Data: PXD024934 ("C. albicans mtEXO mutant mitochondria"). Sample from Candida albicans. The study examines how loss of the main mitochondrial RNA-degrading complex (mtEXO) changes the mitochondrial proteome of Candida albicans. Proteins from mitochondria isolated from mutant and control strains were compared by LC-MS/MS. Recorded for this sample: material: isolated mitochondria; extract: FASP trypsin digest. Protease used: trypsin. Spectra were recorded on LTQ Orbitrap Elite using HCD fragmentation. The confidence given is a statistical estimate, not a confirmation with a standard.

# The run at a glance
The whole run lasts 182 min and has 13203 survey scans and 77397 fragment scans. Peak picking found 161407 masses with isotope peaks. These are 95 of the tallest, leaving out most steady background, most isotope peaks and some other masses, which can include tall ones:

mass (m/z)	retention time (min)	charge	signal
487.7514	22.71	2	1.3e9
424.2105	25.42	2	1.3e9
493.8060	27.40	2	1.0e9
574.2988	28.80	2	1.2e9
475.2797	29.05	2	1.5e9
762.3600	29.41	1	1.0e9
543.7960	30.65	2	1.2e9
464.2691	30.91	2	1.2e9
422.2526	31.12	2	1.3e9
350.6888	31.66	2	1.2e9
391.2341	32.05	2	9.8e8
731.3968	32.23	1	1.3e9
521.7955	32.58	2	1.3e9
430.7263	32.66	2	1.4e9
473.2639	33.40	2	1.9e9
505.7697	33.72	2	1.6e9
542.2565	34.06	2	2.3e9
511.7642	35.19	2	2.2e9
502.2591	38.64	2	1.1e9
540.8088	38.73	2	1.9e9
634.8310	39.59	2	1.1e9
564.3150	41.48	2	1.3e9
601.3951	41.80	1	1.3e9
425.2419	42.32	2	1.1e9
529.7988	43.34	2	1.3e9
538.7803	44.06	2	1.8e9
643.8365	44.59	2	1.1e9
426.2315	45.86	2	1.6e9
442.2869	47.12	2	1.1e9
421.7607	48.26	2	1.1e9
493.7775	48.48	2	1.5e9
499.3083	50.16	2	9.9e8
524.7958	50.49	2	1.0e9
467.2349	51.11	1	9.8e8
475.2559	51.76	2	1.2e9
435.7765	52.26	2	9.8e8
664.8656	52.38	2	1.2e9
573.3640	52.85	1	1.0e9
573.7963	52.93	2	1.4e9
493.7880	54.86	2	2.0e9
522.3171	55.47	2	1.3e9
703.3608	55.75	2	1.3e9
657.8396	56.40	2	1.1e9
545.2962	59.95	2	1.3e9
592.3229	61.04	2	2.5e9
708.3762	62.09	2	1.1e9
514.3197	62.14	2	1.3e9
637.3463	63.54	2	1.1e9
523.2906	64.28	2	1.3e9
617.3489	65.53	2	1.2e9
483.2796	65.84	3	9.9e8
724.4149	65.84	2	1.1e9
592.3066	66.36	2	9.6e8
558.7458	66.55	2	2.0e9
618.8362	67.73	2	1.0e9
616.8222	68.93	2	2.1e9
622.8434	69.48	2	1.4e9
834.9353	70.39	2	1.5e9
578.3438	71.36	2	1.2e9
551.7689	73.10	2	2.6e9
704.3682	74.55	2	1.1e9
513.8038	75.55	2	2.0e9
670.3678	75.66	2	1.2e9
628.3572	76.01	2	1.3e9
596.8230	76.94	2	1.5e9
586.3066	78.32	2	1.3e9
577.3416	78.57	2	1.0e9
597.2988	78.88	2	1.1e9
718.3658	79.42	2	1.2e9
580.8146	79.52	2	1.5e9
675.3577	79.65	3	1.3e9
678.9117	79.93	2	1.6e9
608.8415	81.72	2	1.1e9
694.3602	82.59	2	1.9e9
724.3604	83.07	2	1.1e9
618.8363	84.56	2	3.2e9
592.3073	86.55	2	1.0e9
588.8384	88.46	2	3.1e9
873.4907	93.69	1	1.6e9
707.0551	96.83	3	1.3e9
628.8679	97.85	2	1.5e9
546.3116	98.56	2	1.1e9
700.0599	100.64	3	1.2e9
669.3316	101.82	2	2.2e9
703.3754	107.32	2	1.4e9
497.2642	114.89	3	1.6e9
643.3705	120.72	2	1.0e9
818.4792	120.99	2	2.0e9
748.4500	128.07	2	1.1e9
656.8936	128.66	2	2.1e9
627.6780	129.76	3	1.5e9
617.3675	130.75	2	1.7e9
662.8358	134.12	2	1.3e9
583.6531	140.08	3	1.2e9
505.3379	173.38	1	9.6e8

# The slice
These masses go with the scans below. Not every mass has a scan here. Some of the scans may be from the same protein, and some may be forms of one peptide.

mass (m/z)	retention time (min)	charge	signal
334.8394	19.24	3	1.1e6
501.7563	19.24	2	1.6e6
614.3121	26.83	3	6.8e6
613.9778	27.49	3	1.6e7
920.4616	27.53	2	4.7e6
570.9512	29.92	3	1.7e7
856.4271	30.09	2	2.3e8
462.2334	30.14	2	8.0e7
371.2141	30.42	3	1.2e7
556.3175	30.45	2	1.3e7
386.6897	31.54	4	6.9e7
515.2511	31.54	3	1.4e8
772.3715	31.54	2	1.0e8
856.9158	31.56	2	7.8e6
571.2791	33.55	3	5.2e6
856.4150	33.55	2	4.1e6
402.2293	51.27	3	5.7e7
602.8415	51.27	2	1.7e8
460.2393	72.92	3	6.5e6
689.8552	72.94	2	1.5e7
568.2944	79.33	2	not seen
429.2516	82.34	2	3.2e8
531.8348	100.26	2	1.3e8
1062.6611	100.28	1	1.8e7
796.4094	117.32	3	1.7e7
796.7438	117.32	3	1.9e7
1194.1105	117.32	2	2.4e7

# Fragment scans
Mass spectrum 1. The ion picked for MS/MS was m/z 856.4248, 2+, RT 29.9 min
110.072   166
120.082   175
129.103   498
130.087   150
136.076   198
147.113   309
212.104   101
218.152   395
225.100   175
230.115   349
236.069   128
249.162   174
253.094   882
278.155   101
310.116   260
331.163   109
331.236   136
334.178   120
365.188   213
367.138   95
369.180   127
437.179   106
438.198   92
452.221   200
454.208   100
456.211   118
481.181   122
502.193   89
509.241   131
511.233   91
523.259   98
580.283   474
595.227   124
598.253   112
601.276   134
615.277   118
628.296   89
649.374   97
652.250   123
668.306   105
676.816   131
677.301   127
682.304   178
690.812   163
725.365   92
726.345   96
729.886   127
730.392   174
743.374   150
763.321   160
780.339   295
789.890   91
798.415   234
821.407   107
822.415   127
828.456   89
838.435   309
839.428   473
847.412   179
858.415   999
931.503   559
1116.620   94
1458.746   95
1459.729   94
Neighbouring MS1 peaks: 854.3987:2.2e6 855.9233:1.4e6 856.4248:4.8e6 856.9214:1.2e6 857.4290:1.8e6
Best hit: DHGGNNGKPNAGNFIAK isolated at M+1 - firm, 99%
Labelled peaks: y1 = 147.113, y2 = 218.152, y3 = 331.236, y6 = 649.374, y9 = 931.503, y11 = 1116.620, y15 = 1458.746, y15^2 = 729.886, y16^2 = 798.415, b2 = 253.094, b3 = 310.116, b4 = 367.138, b5 = 481.181, b6 = 595.227, b7 = 652.250, b8 = 780.339, b14^2 = 690.812, y1-18 = 129.103, y1-17 = 130.087, y16-17^2 = 789.890, b8-17 = 763.321, b14-17^2 = 682.304, a2 = 225.100, prec-17^2 = 847.412, int. PN = 212.104, int. PNAGN = 454.208, int. PNAGNF = 601.276, Imm-H = 110.072, Imm-F = 120.082, y15^2 isotope = 730.392

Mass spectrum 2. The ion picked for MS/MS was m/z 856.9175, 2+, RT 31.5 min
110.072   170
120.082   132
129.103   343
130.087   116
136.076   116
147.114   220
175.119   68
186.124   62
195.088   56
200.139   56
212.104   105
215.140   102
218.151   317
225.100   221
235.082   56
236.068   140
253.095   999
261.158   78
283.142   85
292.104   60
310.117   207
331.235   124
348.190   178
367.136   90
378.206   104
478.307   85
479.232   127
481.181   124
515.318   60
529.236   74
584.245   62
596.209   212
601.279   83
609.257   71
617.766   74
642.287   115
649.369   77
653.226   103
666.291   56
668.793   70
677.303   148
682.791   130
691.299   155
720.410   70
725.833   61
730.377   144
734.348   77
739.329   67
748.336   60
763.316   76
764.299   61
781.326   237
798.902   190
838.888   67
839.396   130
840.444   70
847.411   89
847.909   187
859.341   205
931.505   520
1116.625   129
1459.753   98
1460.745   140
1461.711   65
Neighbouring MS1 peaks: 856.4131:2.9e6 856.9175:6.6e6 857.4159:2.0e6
Best hit: DHGGNN[Deamidated]GKPNAGNFIAK isolated at M+1 - good, 90%
Labelled peaks: y1 = 147.114, y2 = 218.151, y3 = 331.235, y4 = 478.307, y6 = 649.369, y7 = 720.410, y9 = 931.505, y11 = 1116.625, y15 = 1459.753, y15^2 = 730.377, y16^2 = 798.902, b2 = 253.095, b3 = 310.117, b4 = 367.136, b5 = 481.181, b6 = 596.209, b7 = 653.226, b8 = 781.326, b13^2 = 617.766, b14^2 = 691.299, y1-18 = 129.103, y1-17 = 130.087, y2-18 = 200.139, b2-18 = 235.082, b3-18 = 292.104, b8-18 = 763.316, b8-17 = 764.299, b13-17^2 = 609.257, b14-17^2 = 682.791, b15-17^2 = 739.329, a2 = 225.100, prec-18^2 = 847.411, prec-17^2 = 847.909, int. GK = 186.124, int. HG = 195.088, int. PN = 212.104, int. PNA = 283.142, int. PNAGNF = 601.279, Imm-H = 110.072, Imm-F = 120.082, y15 isotope = 1460.745

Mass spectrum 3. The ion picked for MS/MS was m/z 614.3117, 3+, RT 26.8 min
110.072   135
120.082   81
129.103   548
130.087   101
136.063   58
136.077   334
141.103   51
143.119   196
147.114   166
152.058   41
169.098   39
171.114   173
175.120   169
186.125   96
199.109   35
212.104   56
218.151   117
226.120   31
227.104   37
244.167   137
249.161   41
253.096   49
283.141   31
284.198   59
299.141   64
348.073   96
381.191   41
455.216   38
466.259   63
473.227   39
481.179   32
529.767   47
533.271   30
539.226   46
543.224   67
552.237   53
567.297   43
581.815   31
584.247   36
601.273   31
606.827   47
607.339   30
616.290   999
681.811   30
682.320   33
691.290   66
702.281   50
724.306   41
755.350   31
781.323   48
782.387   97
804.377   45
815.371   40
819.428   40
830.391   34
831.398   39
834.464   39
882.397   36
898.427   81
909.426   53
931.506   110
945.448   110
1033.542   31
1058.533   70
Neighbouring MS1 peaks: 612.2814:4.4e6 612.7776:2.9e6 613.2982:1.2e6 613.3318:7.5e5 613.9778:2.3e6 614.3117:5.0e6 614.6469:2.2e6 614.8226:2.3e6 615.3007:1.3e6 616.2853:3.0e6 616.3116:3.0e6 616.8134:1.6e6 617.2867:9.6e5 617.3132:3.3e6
Best hit: KDHGGNN[Deamidated]GKPNAGNFIAK isolated at M+1 - fair, 65% or KDHGGN[Deamidated]NGKPNAGNFIAK isolated at M+1 - speculative, 5% or anything else - speculative, 30%
Labelled peaks, assuming the first: y1 = 147.114, y2 = 218.151, y9 = 931.506, y9^2 = 466.259, b3 = 381.191, b7 = 724.306, b8 = 781.323, b9 = 909.426, b9^2 = 455.216, b14^2 = 681.811, b15^2 = 755.350, y1-18 = 129.103, y1-17 = 130.087, b2-18 = 226.120, b2-17 = 227.104, int. PNA = 283.141, int. PNAGNF = 601.273, Imm-H = 110.072, Imm-F = 120.082

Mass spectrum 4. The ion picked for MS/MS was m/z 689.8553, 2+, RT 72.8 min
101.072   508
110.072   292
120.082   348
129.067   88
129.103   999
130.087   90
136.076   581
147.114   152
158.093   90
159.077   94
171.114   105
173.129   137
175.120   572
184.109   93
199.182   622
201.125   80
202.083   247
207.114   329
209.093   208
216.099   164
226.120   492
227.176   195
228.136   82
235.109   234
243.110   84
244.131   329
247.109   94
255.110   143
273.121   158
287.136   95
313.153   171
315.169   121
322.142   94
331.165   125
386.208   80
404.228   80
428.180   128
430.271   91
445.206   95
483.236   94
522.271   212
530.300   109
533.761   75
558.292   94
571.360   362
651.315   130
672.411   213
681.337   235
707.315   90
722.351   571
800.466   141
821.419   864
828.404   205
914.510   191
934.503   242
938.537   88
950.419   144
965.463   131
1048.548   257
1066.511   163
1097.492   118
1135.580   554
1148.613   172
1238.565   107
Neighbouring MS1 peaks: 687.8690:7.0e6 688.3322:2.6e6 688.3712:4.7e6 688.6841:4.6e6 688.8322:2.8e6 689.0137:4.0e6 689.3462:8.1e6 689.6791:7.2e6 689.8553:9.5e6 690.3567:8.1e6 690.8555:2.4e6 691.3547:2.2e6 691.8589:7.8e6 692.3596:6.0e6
Best hit: DKSNIVAEFAER - firm, 99%
Labelled peaks: y1 = 175.120, y4 = 522.271, y5 = 651.315, y6 = 722.351, y7 = 821.419, y8 = 934.503, y9 = 1048.548, y10 = 1135.580, b2 = 244.131, b3 = 331.165, b4 = 445.206, b5 = 558.292, y1-17 = 158.093, y2-17 = 287.136, b2-18 = 226.120, b3-18 = 313.153, b4-17 = 428.180, a5 = 530.300, prec-17^2 = 681.337, int. SNI = 315.169, Imm-F = 120.082

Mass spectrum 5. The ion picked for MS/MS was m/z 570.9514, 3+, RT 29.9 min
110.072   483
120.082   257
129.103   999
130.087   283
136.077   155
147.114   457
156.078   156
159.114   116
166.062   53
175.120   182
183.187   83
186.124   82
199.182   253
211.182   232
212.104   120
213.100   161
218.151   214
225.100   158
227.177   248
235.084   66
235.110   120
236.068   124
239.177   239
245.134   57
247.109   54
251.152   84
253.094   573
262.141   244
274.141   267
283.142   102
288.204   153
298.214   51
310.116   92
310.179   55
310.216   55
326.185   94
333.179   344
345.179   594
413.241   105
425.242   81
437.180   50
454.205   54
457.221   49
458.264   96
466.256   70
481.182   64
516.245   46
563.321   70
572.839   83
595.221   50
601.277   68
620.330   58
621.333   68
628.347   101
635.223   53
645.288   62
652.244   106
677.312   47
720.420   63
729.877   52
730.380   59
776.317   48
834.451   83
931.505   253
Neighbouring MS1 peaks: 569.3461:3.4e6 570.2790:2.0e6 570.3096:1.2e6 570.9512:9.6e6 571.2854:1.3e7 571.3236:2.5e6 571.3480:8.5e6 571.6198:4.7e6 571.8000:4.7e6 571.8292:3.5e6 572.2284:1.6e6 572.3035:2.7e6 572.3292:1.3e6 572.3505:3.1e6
Best hit: DHGGNNGKPNAGNFIAK - firm, 99%
Labelled peaks: y1 = 147.114, y2 = 218.151, y8 = 834.451, y9 = 931.505, y9^2 = 466.256, y15^2 = 729.877, b2 = 253.094, b3 = 310.116, b5 = 481.182, b6 = 595.221, b7 = 652.244, y1-18 = 129.103, y1-17 = 130.087, b2-18 = 235.084, b7-17 = 635.223, a2 = 225.100, int. PNA = 283.142, int. PNAGN = 454.205, int. PNAGNF = 601.277, Imm-H = 110.072, Imm-F = 120.082, y15^2 isotope = 730.380

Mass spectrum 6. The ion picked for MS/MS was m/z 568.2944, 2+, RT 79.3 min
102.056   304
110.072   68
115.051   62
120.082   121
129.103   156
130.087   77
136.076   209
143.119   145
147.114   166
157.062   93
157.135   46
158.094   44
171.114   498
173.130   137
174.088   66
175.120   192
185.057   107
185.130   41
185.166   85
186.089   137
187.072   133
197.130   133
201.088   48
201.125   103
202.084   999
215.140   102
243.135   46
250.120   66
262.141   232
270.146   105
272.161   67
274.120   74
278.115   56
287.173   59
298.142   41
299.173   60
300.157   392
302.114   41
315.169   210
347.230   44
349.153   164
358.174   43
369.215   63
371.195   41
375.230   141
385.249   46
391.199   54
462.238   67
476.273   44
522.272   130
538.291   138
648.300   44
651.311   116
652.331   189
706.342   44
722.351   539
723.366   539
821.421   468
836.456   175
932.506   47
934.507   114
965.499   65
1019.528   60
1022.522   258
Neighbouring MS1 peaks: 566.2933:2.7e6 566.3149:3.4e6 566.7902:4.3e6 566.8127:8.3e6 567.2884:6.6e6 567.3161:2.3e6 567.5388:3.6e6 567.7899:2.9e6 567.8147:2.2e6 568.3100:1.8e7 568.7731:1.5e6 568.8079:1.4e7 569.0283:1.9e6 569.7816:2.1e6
Compared with scan 4, this peptide measures about 243.12 Da lighter. Shared peaks include scan 4's y1, y4, y5, y6, y7 and y8. Moved by the same mass: that scan's b4 to 202.084 (b2 here), b5 to 315.169 (b3 here).
Best hit: SNIVAEFAER - firm, 99%
Labelled peaks: y1 = 175.120, y4 = 522.272, y5 = 651.311, y6 = 722.351, y7 = 821.421, y8 = 934.507, b2 = 202.084, b3 = 315.169, y1-17 = 158.094, y3-17 = 358.174, b2-17 = 185.057, b3-17 = 298.142, a2 = 174.088, a3 = 287.173, Imm-E = 102.056, Imm-F = 120.082
Probable second peptide in the scan: LGEIANYLDK [z=2] - y1 = 147.114, b2 = 171.114, y2 = 262.141, b3 = 300.157, y4 = 538.291, y5 = 652.331, y7 = 836.456, y8 = 965.499, y9 = 1022.522

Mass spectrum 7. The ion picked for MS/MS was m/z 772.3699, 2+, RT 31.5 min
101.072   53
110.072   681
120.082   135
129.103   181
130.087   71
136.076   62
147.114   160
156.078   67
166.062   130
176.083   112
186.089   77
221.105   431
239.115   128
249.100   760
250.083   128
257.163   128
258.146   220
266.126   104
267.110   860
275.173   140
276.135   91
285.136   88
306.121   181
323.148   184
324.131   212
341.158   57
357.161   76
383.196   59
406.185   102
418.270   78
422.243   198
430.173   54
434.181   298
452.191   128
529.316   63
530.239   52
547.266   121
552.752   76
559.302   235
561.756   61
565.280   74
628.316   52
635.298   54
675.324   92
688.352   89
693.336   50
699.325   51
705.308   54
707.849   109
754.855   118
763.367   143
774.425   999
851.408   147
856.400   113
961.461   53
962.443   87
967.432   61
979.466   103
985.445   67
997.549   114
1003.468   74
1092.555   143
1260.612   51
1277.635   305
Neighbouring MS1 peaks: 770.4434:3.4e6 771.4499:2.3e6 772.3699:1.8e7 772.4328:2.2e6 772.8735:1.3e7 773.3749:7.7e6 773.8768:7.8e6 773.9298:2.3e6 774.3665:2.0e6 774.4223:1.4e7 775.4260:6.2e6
Best hit: EHGQLQYEHFQK - firm, 99%
Labelled peaks: y1 = 147.114, y2 = 275.173, y3 = 422.243, y4 = 559.302, y5 = 688.352, y6 = 851.408, y7 = 979.466, y8 = 1092.555, y10 = 1277.635, y11^2 = 707.849, b2 = 267.110, b3 = 324.131, b4 = 452.191, b5 = 565.280, b6 = 693.336, b7 = 856.400, b8 = 985.445, b9^2 = 561.756, b11^2 = 699.325, y1-18 = 129.103, y1-17 = 130.087, y2-18 = 257.163, y2-17 = 258.146, y7-18 = 961.461, y7-17 = 962.443, y10-17 = 1260.612, b2-18 = 249.100, b3-18 = 306.121, b4-18 = 434.181, b5-18 = 547.266, b6-18 = 675.324, b8-18 = 967.432, b9-18^2 = 552.752, a2 = 239.115, prec-18^2 = 763.367, int. GQ = 186.089, int. FQ = 276.135, int. HF = 285.136, int. HGQ = 323.148, int. YEH = 430.173, Imm-Q = 101.072, Imm-H = 110.072, Imm-F = 120.082, Imm-Y = 136.076

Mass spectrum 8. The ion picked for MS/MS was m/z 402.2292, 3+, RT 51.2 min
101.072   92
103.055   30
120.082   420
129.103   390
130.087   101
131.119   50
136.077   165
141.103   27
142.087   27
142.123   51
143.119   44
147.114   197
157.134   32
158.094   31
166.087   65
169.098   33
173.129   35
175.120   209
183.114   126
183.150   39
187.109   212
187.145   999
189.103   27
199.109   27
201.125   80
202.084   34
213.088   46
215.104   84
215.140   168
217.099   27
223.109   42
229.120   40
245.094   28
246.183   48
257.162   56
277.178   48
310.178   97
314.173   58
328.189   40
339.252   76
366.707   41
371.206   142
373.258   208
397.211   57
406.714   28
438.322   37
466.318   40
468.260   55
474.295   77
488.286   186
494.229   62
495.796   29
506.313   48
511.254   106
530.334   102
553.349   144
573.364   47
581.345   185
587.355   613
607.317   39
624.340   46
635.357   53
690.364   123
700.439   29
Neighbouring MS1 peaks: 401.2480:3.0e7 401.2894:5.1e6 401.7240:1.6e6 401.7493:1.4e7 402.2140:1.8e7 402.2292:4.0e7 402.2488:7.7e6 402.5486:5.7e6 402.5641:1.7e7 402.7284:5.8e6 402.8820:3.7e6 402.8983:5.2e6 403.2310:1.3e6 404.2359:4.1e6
Best hit: DVRPILNSYK - firm, 99%
Labelled peaks: y1 = 147.114, y2 = 310.178, y3 = 397.211, y3^2 = 199.109, y4 = 511.254, y5 = 624.340, y8^2 = 495.796, b2 = 215.104, b3 = 371.206, b4 = 468.260, b5 = 581.345, y1-18 = 129.103, y1-17 = 130.087, y4-17 = 494.229, y5-17 = 607.317, a2 = 187.109, a5 = 553.349, int. VRPI = 466.318, Imm-Y = 136.077
Probable second peptide in the scan: TIVDVVR [z=2] - y1 = 175.120, b2 = 215.140, y3 = 373.258, y4 = 488.286, y5 = 587.355, y6 = 700.439

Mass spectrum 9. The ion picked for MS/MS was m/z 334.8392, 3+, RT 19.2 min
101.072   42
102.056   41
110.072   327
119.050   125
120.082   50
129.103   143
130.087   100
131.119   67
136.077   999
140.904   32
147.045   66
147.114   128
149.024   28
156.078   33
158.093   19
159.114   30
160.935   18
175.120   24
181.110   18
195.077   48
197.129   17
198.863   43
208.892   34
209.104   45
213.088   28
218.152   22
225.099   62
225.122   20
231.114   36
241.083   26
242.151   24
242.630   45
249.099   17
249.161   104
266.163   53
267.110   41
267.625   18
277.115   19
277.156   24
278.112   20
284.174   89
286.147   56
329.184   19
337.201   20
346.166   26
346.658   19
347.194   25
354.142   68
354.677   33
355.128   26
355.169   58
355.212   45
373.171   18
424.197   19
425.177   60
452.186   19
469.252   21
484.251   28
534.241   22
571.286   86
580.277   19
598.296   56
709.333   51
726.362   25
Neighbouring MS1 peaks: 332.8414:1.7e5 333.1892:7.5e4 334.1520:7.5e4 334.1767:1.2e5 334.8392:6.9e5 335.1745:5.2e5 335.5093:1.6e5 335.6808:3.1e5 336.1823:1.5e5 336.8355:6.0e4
Best hit: YLQENAHK - firm, 99%
Labelled peaks: y1 = 147.114, y2 = 284.174, y3 = 355.212, y4 = 469.252, y5 = 598.296, y6 = 726.362, b2 = 277.156, y1-18 = 129.103, y1-17 = 130.087, y2-18 = 266.163, y3-18 = 337.201, y6-17 = 709.333, y6-18^2 = 354.677, y6-17^2 = 355.169, a2 = 249.161, int. AH-28 = 181.110, int. AH = 209.104, int. LQ = 242.151, Imm-Q = 101.072, Imm-E = 102.056, Imm-H = 110.072, Imm-Y = 136.077

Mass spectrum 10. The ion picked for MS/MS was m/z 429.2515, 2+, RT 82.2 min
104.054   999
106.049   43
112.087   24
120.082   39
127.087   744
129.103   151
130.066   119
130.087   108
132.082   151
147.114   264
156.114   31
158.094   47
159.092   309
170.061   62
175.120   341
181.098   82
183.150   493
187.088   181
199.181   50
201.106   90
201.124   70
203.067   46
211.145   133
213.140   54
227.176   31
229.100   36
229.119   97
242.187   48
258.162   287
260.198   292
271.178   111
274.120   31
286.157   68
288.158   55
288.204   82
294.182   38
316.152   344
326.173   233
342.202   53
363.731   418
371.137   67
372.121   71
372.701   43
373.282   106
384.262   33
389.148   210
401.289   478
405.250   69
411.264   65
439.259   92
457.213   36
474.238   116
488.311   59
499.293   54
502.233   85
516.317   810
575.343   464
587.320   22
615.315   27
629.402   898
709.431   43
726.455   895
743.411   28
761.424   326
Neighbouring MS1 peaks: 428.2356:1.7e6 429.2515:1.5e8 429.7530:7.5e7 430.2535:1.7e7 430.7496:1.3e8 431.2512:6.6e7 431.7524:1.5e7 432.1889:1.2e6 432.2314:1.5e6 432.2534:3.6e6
Best hit: MPLDIIR - tentative, 50% or MPLDLIR - tentative, 50%
The sequence fits with Ile and with Leu.
Labelled peaks, assuming the first: y1 = 175.120, y2 = 288.204, y3 = 401.289, y4 = 516.317, y5 = 629.402, y6 = 726.455, y6^2 = 363.731, b2 = 229.100, b4 = 457.213, y1-17 = 158.094, y2-17 = 271.178, y3-17 = 384.262, y4-17 = 499.293, y6-17 = 709.431, a2 = 201.106, int. PL-28 = 183.150, int. II-28 = 199.181, int. LD-28 = 201.124, int. PL = 211.145, int. II = 227.176, int. LD = 229.119, int. PLD = 326.173, int. LDI = 342.202, int. PLDI = 439.259, Imm-M = 104.054, Imm-R-17 = 112.087

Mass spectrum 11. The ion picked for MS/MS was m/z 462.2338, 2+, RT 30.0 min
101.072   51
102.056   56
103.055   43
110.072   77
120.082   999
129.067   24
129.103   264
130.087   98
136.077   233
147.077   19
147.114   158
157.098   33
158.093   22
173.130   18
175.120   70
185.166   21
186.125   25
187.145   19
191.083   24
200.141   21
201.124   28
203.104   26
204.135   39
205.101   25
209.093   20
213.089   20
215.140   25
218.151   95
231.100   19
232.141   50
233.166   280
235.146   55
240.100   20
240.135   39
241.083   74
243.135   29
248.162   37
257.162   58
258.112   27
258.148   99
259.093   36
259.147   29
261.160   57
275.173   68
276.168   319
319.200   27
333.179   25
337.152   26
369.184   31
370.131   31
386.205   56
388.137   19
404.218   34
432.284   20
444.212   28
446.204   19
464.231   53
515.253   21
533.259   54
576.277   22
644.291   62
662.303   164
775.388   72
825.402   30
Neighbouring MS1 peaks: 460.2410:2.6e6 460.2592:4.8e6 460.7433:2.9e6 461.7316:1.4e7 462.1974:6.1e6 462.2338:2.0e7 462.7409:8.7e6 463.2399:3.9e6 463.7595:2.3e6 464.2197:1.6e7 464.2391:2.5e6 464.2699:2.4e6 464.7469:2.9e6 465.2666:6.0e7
Best hit: FLEEEQK isolated at M+1 - firm, 99%
Labelled peaks: y1 = 147.114, y2 = 275.173, y3 = 404.218, y4 = 533.259, y5 = 662.303, y6 = 775.388, b2 = 261.160, y1-18 = 129.103, y1-17 = 130.087, y2-18 = 257.162, y2-17 = 258.148, y3-18 = 386.205, y4-18 = 515.253, y5-18 = 644.291, a2 = 233.166, int. LE-28 = 215.140, int. EE-28 = 231.100, int. EQ-18 = 240.100, int. EE-18 = 241.083, int. LE = 243.135, int. EQ = 258.112, int. EE = 259.093, int. EEE = 388.137, Imm-Q = 101.072, Imm-E = 102.056, Imm-F = 120.082

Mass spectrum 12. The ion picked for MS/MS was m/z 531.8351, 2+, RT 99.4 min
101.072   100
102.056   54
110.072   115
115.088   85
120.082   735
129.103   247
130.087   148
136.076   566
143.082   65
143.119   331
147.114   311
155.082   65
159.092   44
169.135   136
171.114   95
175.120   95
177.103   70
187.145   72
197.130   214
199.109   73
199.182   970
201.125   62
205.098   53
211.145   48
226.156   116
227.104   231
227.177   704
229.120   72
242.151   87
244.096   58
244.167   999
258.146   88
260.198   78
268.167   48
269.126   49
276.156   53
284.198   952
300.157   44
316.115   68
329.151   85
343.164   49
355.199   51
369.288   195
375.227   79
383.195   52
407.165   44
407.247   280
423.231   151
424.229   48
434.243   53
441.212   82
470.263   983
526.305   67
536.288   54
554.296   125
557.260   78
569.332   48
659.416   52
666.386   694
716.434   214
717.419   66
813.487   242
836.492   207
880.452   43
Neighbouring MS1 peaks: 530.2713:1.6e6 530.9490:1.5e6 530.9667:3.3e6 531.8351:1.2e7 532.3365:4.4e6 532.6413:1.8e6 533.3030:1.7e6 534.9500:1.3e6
Best hit: LLGIPVPEPK - firm, 99%
Labelled peaks: y1 = 147.114, y2 = 244.167, y4 = 470.263, y5 = 569.332, y6 = 666.386, y8 = 836.492, b2 = 227.177, b3 = 284.198, y1-18 = 129.103, y1-17 = 130.087, y2-18 = 226.156, y3-18 = 355.199, a2 = 199.182, int. LG-28 = 143.119, int. PV-28 = 169.135, int. LG = 171.114, int. PV = 197.130, int. PE-28 = 199.109, int. IP = 211.145, int. PE = 227.104, int. GIP = 268.167, Imm-E = 102.056
Probable second peptide in the scan: AAVEEGILPGGGTALIK [z=3] - b2 = 143.082, b3 = 242.151, y2 = 260.198, b6 = 557.260, y7 = 659.416, y8 = 716.434, y9 = 813.487

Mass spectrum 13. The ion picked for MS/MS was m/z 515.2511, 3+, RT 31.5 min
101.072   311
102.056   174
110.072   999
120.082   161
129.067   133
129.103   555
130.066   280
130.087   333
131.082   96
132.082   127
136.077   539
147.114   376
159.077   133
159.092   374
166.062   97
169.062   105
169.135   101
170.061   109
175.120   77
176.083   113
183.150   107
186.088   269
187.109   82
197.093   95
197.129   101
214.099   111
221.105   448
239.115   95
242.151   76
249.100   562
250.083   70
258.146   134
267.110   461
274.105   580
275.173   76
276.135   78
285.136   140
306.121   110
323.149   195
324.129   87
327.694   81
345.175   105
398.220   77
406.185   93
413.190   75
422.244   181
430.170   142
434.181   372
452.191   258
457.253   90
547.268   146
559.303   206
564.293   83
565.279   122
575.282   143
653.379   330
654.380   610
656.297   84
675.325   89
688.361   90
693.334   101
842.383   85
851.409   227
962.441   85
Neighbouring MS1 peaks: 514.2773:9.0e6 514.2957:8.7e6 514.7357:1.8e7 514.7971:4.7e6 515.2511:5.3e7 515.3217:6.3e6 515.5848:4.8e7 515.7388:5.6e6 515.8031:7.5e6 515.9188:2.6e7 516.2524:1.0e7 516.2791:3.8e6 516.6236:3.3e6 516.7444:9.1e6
The same neutral mass as scan 7, at another charge and at about the same time. Recurring here: that scan's b4, b5, b6, y1, y2, y3, y4 and y6.
Best hit: EHGQLQYEHFQK - firm, 99%
Labelled peaks: y1 = 147.114, y2 = 275.173, y3 = 422.244, y4 = 559.303, y6 = 851.409, b2 = 267.110, b3 = 324.129, b4 = 452.191, b5 = 565.279, b6 = 693.334, y1-18 = 129.103, y1-17 = 130.087, y2-17 = 258.146, y7-17 = 962.441, b2-18 = 249.100, b3-18 = 306.121, b4-18 = 434.181, b5-18 = 547.268, b6-18 = 675.325, a1 = 102.056, a2 = 239.115, int. GQ = 186.088, int. QL = 242.151, int. FQ = 276.135, int. HF = 285.136, int. HGQ = 323.149, Imm-Q = 101.072, Imm-H = 110.072, Imm-F = 120.082, Imm-Y = 136.077

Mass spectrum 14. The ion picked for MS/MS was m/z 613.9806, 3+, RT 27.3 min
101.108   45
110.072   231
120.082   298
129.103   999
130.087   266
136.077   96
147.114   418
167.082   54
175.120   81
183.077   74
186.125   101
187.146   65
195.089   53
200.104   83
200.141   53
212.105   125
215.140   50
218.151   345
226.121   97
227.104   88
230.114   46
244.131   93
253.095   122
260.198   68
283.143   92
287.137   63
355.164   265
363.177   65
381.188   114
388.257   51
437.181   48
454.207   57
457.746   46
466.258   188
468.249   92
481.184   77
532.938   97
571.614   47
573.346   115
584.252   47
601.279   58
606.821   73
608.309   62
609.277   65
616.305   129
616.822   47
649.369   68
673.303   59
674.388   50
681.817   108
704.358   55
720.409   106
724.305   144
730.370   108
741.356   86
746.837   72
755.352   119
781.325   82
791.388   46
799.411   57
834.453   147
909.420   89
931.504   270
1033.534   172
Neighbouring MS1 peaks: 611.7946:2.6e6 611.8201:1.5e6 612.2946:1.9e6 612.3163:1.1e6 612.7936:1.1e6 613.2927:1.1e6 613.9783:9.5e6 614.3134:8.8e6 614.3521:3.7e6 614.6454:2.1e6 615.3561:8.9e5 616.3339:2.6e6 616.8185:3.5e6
Against scan 5, this peptide measures about 129.09 Da heavier. The peaks in common include that scan's y1, y2, y8, y9 and y9^2. Shifted by that mass: that scan's b6 to 724.305 (b7 here), b7 to 781.325 (b8 here).
Best hit: KDHGGNN[Deamidated]GKPNAGNFIAK - firm, 98%
Labelled peaks: y1 = 147.114, y2 = 218.151, y6 = 649.369, y7 = 720.409, y8 = 834.453, y9 = 931.504, y9^2 = 466.258, y15^2 = 730.370, y16^3 = 532.938, b2 = 244.131, b3 = 381.188, b6 = 609.277, b7 = 724.305, b8 = 781.325, b9 = 909.420, b14^2 = 681.817, b15^2 = 755.352, y1-18 = 129.103, y1-17 = 130.087, y2-18 = 200.141, y9-17^2 = 457.746, b2-18 = 226.121, b2-17 = 227.104, b3-18 = 363.177, b14-17^2 = 673.303, b15-17^2 = 746.837, a1 = 101.108, prec-17^3 = 608.309, int. GK = 186.125, int. HG = 195.089, int. PN = 212.105, int. DH = 253.095, int. PNA = 283.143, int. PNAGN = 454.207, int. PNAGNF = 601.279, Imm-H = 110.072, Imm-F = 120.082

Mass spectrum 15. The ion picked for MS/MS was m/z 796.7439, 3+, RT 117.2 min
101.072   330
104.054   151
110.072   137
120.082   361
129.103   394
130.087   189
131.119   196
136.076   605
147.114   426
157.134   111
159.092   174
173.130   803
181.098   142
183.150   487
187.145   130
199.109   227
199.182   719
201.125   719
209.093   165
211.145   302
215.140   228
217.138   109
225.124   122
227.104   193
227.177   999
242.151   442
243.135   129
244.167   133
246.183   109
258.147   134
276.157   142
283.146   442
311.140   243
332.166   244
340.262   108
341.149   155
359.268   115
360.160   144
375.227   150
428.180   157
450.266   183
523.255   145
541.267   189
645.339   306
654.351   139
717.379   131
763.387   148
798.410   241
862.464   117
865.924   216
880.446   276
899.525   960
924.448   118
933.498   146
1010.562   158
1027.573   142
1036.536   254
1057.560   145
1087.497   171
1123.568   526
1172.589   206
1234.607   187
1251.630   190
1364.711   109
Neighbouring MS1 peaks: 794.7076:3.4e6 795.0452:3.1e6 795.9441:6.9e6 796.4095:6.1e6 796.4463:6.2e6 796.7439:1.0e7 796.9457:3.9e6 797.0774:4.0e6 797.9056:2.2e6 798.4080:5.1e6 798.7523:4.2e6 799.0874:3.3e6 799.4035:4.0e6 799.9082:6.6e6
Best hit: TVMIDVDEDSAALQPENSIIVK isolated at M+1 - good, 90%
Labelled peaks: y1 = 147.114, y2 = 246.183, y3 = 359.268, y8 = 899.525, y8^2 = 450.266, b2 = 201.125, b3 = 332.166, y1-18 = 129.103, y1-17 = 130.087, y9-17 = 1010.562, a2 = 173.130, int. PEN = 341.149, int. MID = 360.160, int. PENS = 428.180, int. PENSI = 541.267, int. PENSII = 654.351, Imm-Q = 101.072, Imm-M = 104.054

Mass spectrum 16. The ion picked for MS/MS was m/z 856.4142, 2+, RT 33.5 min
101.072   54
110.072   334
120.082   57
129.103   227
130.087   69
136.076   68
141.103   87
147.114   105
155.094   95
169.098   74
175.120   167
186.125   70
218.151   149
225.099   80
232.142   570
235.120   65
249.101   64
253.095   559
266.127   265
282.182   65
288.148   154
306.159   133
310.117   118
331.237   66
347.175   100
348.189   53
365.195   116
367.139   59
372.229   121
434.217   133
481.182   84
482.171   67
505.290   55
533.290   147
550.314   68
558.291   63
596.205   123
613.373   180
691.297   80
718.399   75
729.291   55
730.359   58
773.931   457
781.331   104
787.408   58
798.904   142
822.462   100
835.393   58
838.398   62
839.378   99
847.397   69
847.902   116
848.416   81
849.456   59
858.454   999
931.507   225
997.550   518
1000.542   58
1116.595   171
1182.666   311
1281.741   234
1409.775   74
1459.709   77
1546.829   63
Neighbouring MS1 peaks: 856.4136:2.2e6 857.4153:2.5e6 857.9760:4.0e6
Against scan 5, this peptide measures about 0.98 Da heavier. The peaks in common include that scan's b2, b3, b5, y1, y2 and y9. Moved by the same mass: that scan's b6 to 596.205.
Best hit: DHGGNN[Deamidated]GKPNAGNFIAK - good, 95%
Labelled peaks: y1 = 147.114, y2 = 218.151, y3 = 331.237, y9 = 931.507, y16^2 = 798.904, b2 = 253.095, b3 = 310.117, b4 = 367.139, b5 = 481.182, b6 = 596.205, b8 = 781.331, b14^2 = 691.297, y1-18 = 129.103, y1-17 = 130.087, a2 = 225.099, prec-17^2 = 847.902, Imm-H = 110.072, Imm-F = 120.082

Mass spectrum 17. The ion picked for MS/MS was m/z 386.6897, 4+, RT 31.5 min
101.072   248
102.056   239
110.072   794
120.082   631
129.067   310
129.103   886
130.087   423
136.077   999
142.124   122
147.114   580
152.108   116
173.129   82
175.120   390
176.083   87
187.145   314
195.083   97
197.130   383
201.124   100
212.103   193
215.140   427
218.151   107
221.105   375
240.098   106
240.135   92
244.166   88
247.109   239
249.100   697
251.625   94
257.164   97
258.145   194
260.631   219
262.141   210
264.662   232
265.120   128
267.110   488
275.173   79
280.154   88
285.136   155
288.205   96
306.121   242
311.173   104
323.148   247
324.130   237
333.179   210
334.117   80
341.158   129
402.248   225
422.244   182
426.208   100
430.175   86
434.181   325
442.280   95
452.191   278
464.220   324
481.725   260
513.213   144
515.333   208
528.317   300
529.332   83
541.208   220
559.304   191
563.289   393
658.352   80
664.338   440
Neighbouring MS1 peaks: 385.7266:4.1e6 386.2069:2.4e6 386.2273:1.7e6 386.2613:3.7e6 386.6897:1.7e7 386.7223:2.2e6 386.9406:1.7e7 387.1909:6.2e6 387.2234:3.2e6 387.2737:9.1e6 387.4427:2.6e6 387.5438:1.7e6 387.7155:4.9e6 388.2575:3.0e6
The same neutral mass as scan 13, in a different charge state and at about the same time. Shared peaks include scan 13's b2, b3, b4, y1, y2, y3 and y4.
Best hit: EHGQLQYEHFQK - firm, 99%
Labelled peaks: y1 = 147.114, y2 = 275.173, y3 = 422.244, y4 = 559.304, y4^2 = 280.154, y6^2 = 426.208, b2 = 267.110, b3 = 324.130, b4 = 452.191, y1-18 = 129.103, y1-17 = 130.087, y2-18 = 257.164, y2-17 = 258.145, y7-17^2 = 481.725, b2-18 = 249.100, b3-18 = 306.121, b4-18 = 434.181, a1 = 102.056, int. HF = 285.136, int. HGQ = 323.148, int. YEH = 430.175, Imm-Q = 101.072, Imm-H = 110.072, Imm-F = 120.082, Imm-Y = 136.077

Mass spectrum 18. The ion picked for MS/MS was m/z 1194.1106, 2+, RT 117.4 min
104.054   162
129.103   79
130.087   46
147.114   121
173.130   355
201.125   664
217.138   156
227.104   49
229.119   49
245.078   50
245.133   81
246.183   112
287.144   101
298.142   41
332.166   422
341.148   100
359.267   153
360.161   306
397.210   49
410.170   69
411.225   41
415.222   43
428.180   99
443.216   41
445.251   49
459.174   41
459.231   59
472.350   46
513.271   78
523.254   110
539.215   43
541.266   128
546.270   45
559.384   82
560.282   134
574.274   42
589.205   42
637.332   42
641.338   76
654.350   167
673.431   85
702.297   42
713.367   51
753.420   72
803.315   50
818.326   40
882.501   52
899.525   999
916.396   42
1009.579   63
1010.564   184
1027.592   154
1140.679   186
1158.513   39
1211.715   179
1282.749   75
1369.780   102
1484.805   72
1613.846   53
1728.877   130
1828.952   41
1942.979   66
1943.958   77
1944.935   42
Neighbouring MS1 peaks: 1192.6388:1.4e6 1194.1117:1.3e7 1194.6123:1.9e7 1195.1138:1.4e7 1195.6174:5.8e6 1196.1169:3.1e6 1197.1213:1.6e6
Best hit: TVMIDVDEDSAALQPENSIIVK - firm, 99%
Labelled peaks: y1 = 147.114, y2 = 246.183, y3 = 359.267, y4 = 472.350, y5 = 559.384, y6 = 673.431, y8 = 899.525, y9 = 1027.592, y10 = 1140.679, y11 = 1211.715, y12 = 1282.749, y13 = 1369.780, y14 = 1484.805, y15 = 1613.846, y16 = 1728.877, y18 = 1942.979, b2 = 201.125, b3 = 332.166, b4 = 445.251, b5 = 560.282, y1-18 = 129.103, y1-17 = 130.087, y8-17 = 882.501, y9-18 = 1009.579, y9-17 = 1010.564, b6-18 = 641.338, b11-18 = 1158.513, a2 = 173.130, int. MI-28 = 217.138, int. PE = 227.104, int. ID = 229.119, int. DE = 245.078, int. MI = 245.133, int. PEN = 341.148, int. MID = 360.161, int. PENS = 428.180, int. IDVD = 443.216, int. DVDE = 459.174, int. VMID = 459.231, int. PENSI = 541.266, int. PENSII = 654.350, Imm-M = 104.054

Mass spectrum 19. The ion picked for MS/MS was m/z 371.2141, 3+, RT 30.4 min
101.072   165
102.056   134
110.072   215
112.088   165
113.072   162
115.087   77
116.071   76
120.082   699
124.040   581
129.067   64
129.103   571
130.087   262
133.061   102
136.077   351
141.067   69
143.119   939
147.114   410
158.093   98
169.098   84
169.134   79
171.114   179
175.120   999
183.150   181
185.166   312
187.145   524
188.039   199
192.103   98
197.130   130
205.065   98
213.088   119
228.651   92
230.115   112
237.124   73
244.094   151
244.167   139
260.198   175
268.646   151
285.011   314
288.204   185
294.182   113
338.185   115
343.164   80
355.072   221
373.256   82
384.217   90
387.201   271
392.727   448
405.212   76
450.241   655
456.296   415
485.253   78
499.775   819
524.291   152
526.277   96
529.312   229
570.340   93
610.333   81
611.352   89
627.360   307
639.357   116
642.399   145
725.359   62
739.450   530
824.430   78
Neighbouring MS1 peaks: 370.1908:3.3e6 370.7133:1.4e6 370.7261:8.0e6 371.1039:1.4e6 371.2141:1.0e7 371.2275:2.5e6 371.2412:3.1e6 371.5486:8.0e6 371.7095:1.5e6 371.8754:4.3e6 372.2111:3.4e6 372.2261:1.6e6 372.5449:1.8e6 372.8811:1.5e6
Best hit: IVC[Carbamidomethyl]KHWLR - good, 90% or IVDQIRPDR - speculative, 5%
More than one peptide fits the precursor and some of the fragments.
Labelled peaks, assuming the first: y1 = 175.120, y2 = 288.204, y4 = 611.352, y5 = 739.450, y6^2 = 450.241, y7^2 = 499.775, b6 = 824.430, y1-17 = 158.093, a2 = 185.166, Imm-H = 110.072, Imm-R-17 = 112.088

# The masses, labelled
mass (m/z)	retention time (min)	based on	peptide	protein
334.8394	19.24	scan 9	YLQENAHK	TIM50
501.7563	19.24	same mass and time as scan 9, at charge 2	YLQENAHK	TIM50
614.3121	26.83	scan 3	KDHGGNN[Deamidated]GKPNAGNFIAK isolated at M+1 (uncertain)	TIM50, if the peptide is right
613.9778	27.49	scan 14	KDHGGNN[Deamidated]GKPNAGNFIAK	TIM50
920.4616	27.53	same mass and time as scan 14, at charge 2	KDHGGNN[Deamidated]GKPNAGNFIAK	TIM50
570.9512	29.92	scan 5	DHGGNNGKPNAGNFIAK	TIM50
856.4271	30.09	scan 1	DHGGNNGKPNAGNFIAK isolated at M+1	TIM50
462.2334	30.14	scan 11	FLEEEQK isolated at M+1	TIM50
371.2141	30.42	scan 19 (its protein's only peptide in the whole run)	IVC[Carbamidomethyl]KHWLR	YTH1 (rests on one peptide)
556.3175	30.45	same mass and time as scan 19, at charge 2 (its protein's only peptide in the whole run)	IVC[Carbamidomethyl]KHWLR	YTH1 (rests on one peptide)
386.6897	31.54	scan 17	EHGQLQYEHFQK	TIM50
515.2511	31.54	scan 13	EHGQLQYEHFQK	TIM50
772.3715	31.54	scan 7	EHGQLQYEHFQK	TIM50
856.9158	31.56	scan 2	DHGGNN[Deamidated]GKPNAGNFIAK isolated at M+1	TIM50
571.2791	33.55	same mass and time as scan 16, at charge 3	DHGGNN[Deamidated]GKPNAGNFIAK	TIM50
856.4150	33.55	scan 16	DHGGNN[Deamidated]GKPNAGNFIAK	TIM50
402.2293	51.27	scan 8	DVRPILNSYK	TIM50
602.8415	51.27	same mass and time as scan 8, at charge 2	DVRPILNSYK	TIM50
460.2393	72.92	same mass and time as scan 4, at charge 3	DKSNIVAEFAER	TIM50
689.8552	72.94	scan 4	DKSNIVAEFAER	TIM50
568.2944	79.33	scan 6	SNIVAEFAER	TIM50
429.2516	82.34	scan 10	MPLDIIR (I or L uncertain)	TIM50
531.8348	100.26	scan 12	LLGIPVPEPK	TIM50
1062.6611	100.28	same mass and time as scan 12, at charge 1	LLGIPVPEPK	TIM50
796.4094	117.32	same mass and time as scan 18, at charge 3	TVMIDVDEDSAALQPENSIIVK	TIM50
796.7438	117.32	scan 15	TVMIDVDEDSAALQPENSIIVK isolated at M+1	TIM50
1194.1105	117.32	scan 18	TVMIDVDEDSAALQPENSIIVK	TIM50

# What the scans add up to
- Scans 1, 2, 4, 5, 6, 7, 8, 9, 10, 11, 12, 13, 14, 15, 16, 17 and 18: 11 peptides of Mitochondrial import inner membrane translocase subunit TIM50 (TIM50, Q59W44). These scans cover residues 285-306, 333-354 and 364-425 of its 469 residues. Scan 3 may belong here too.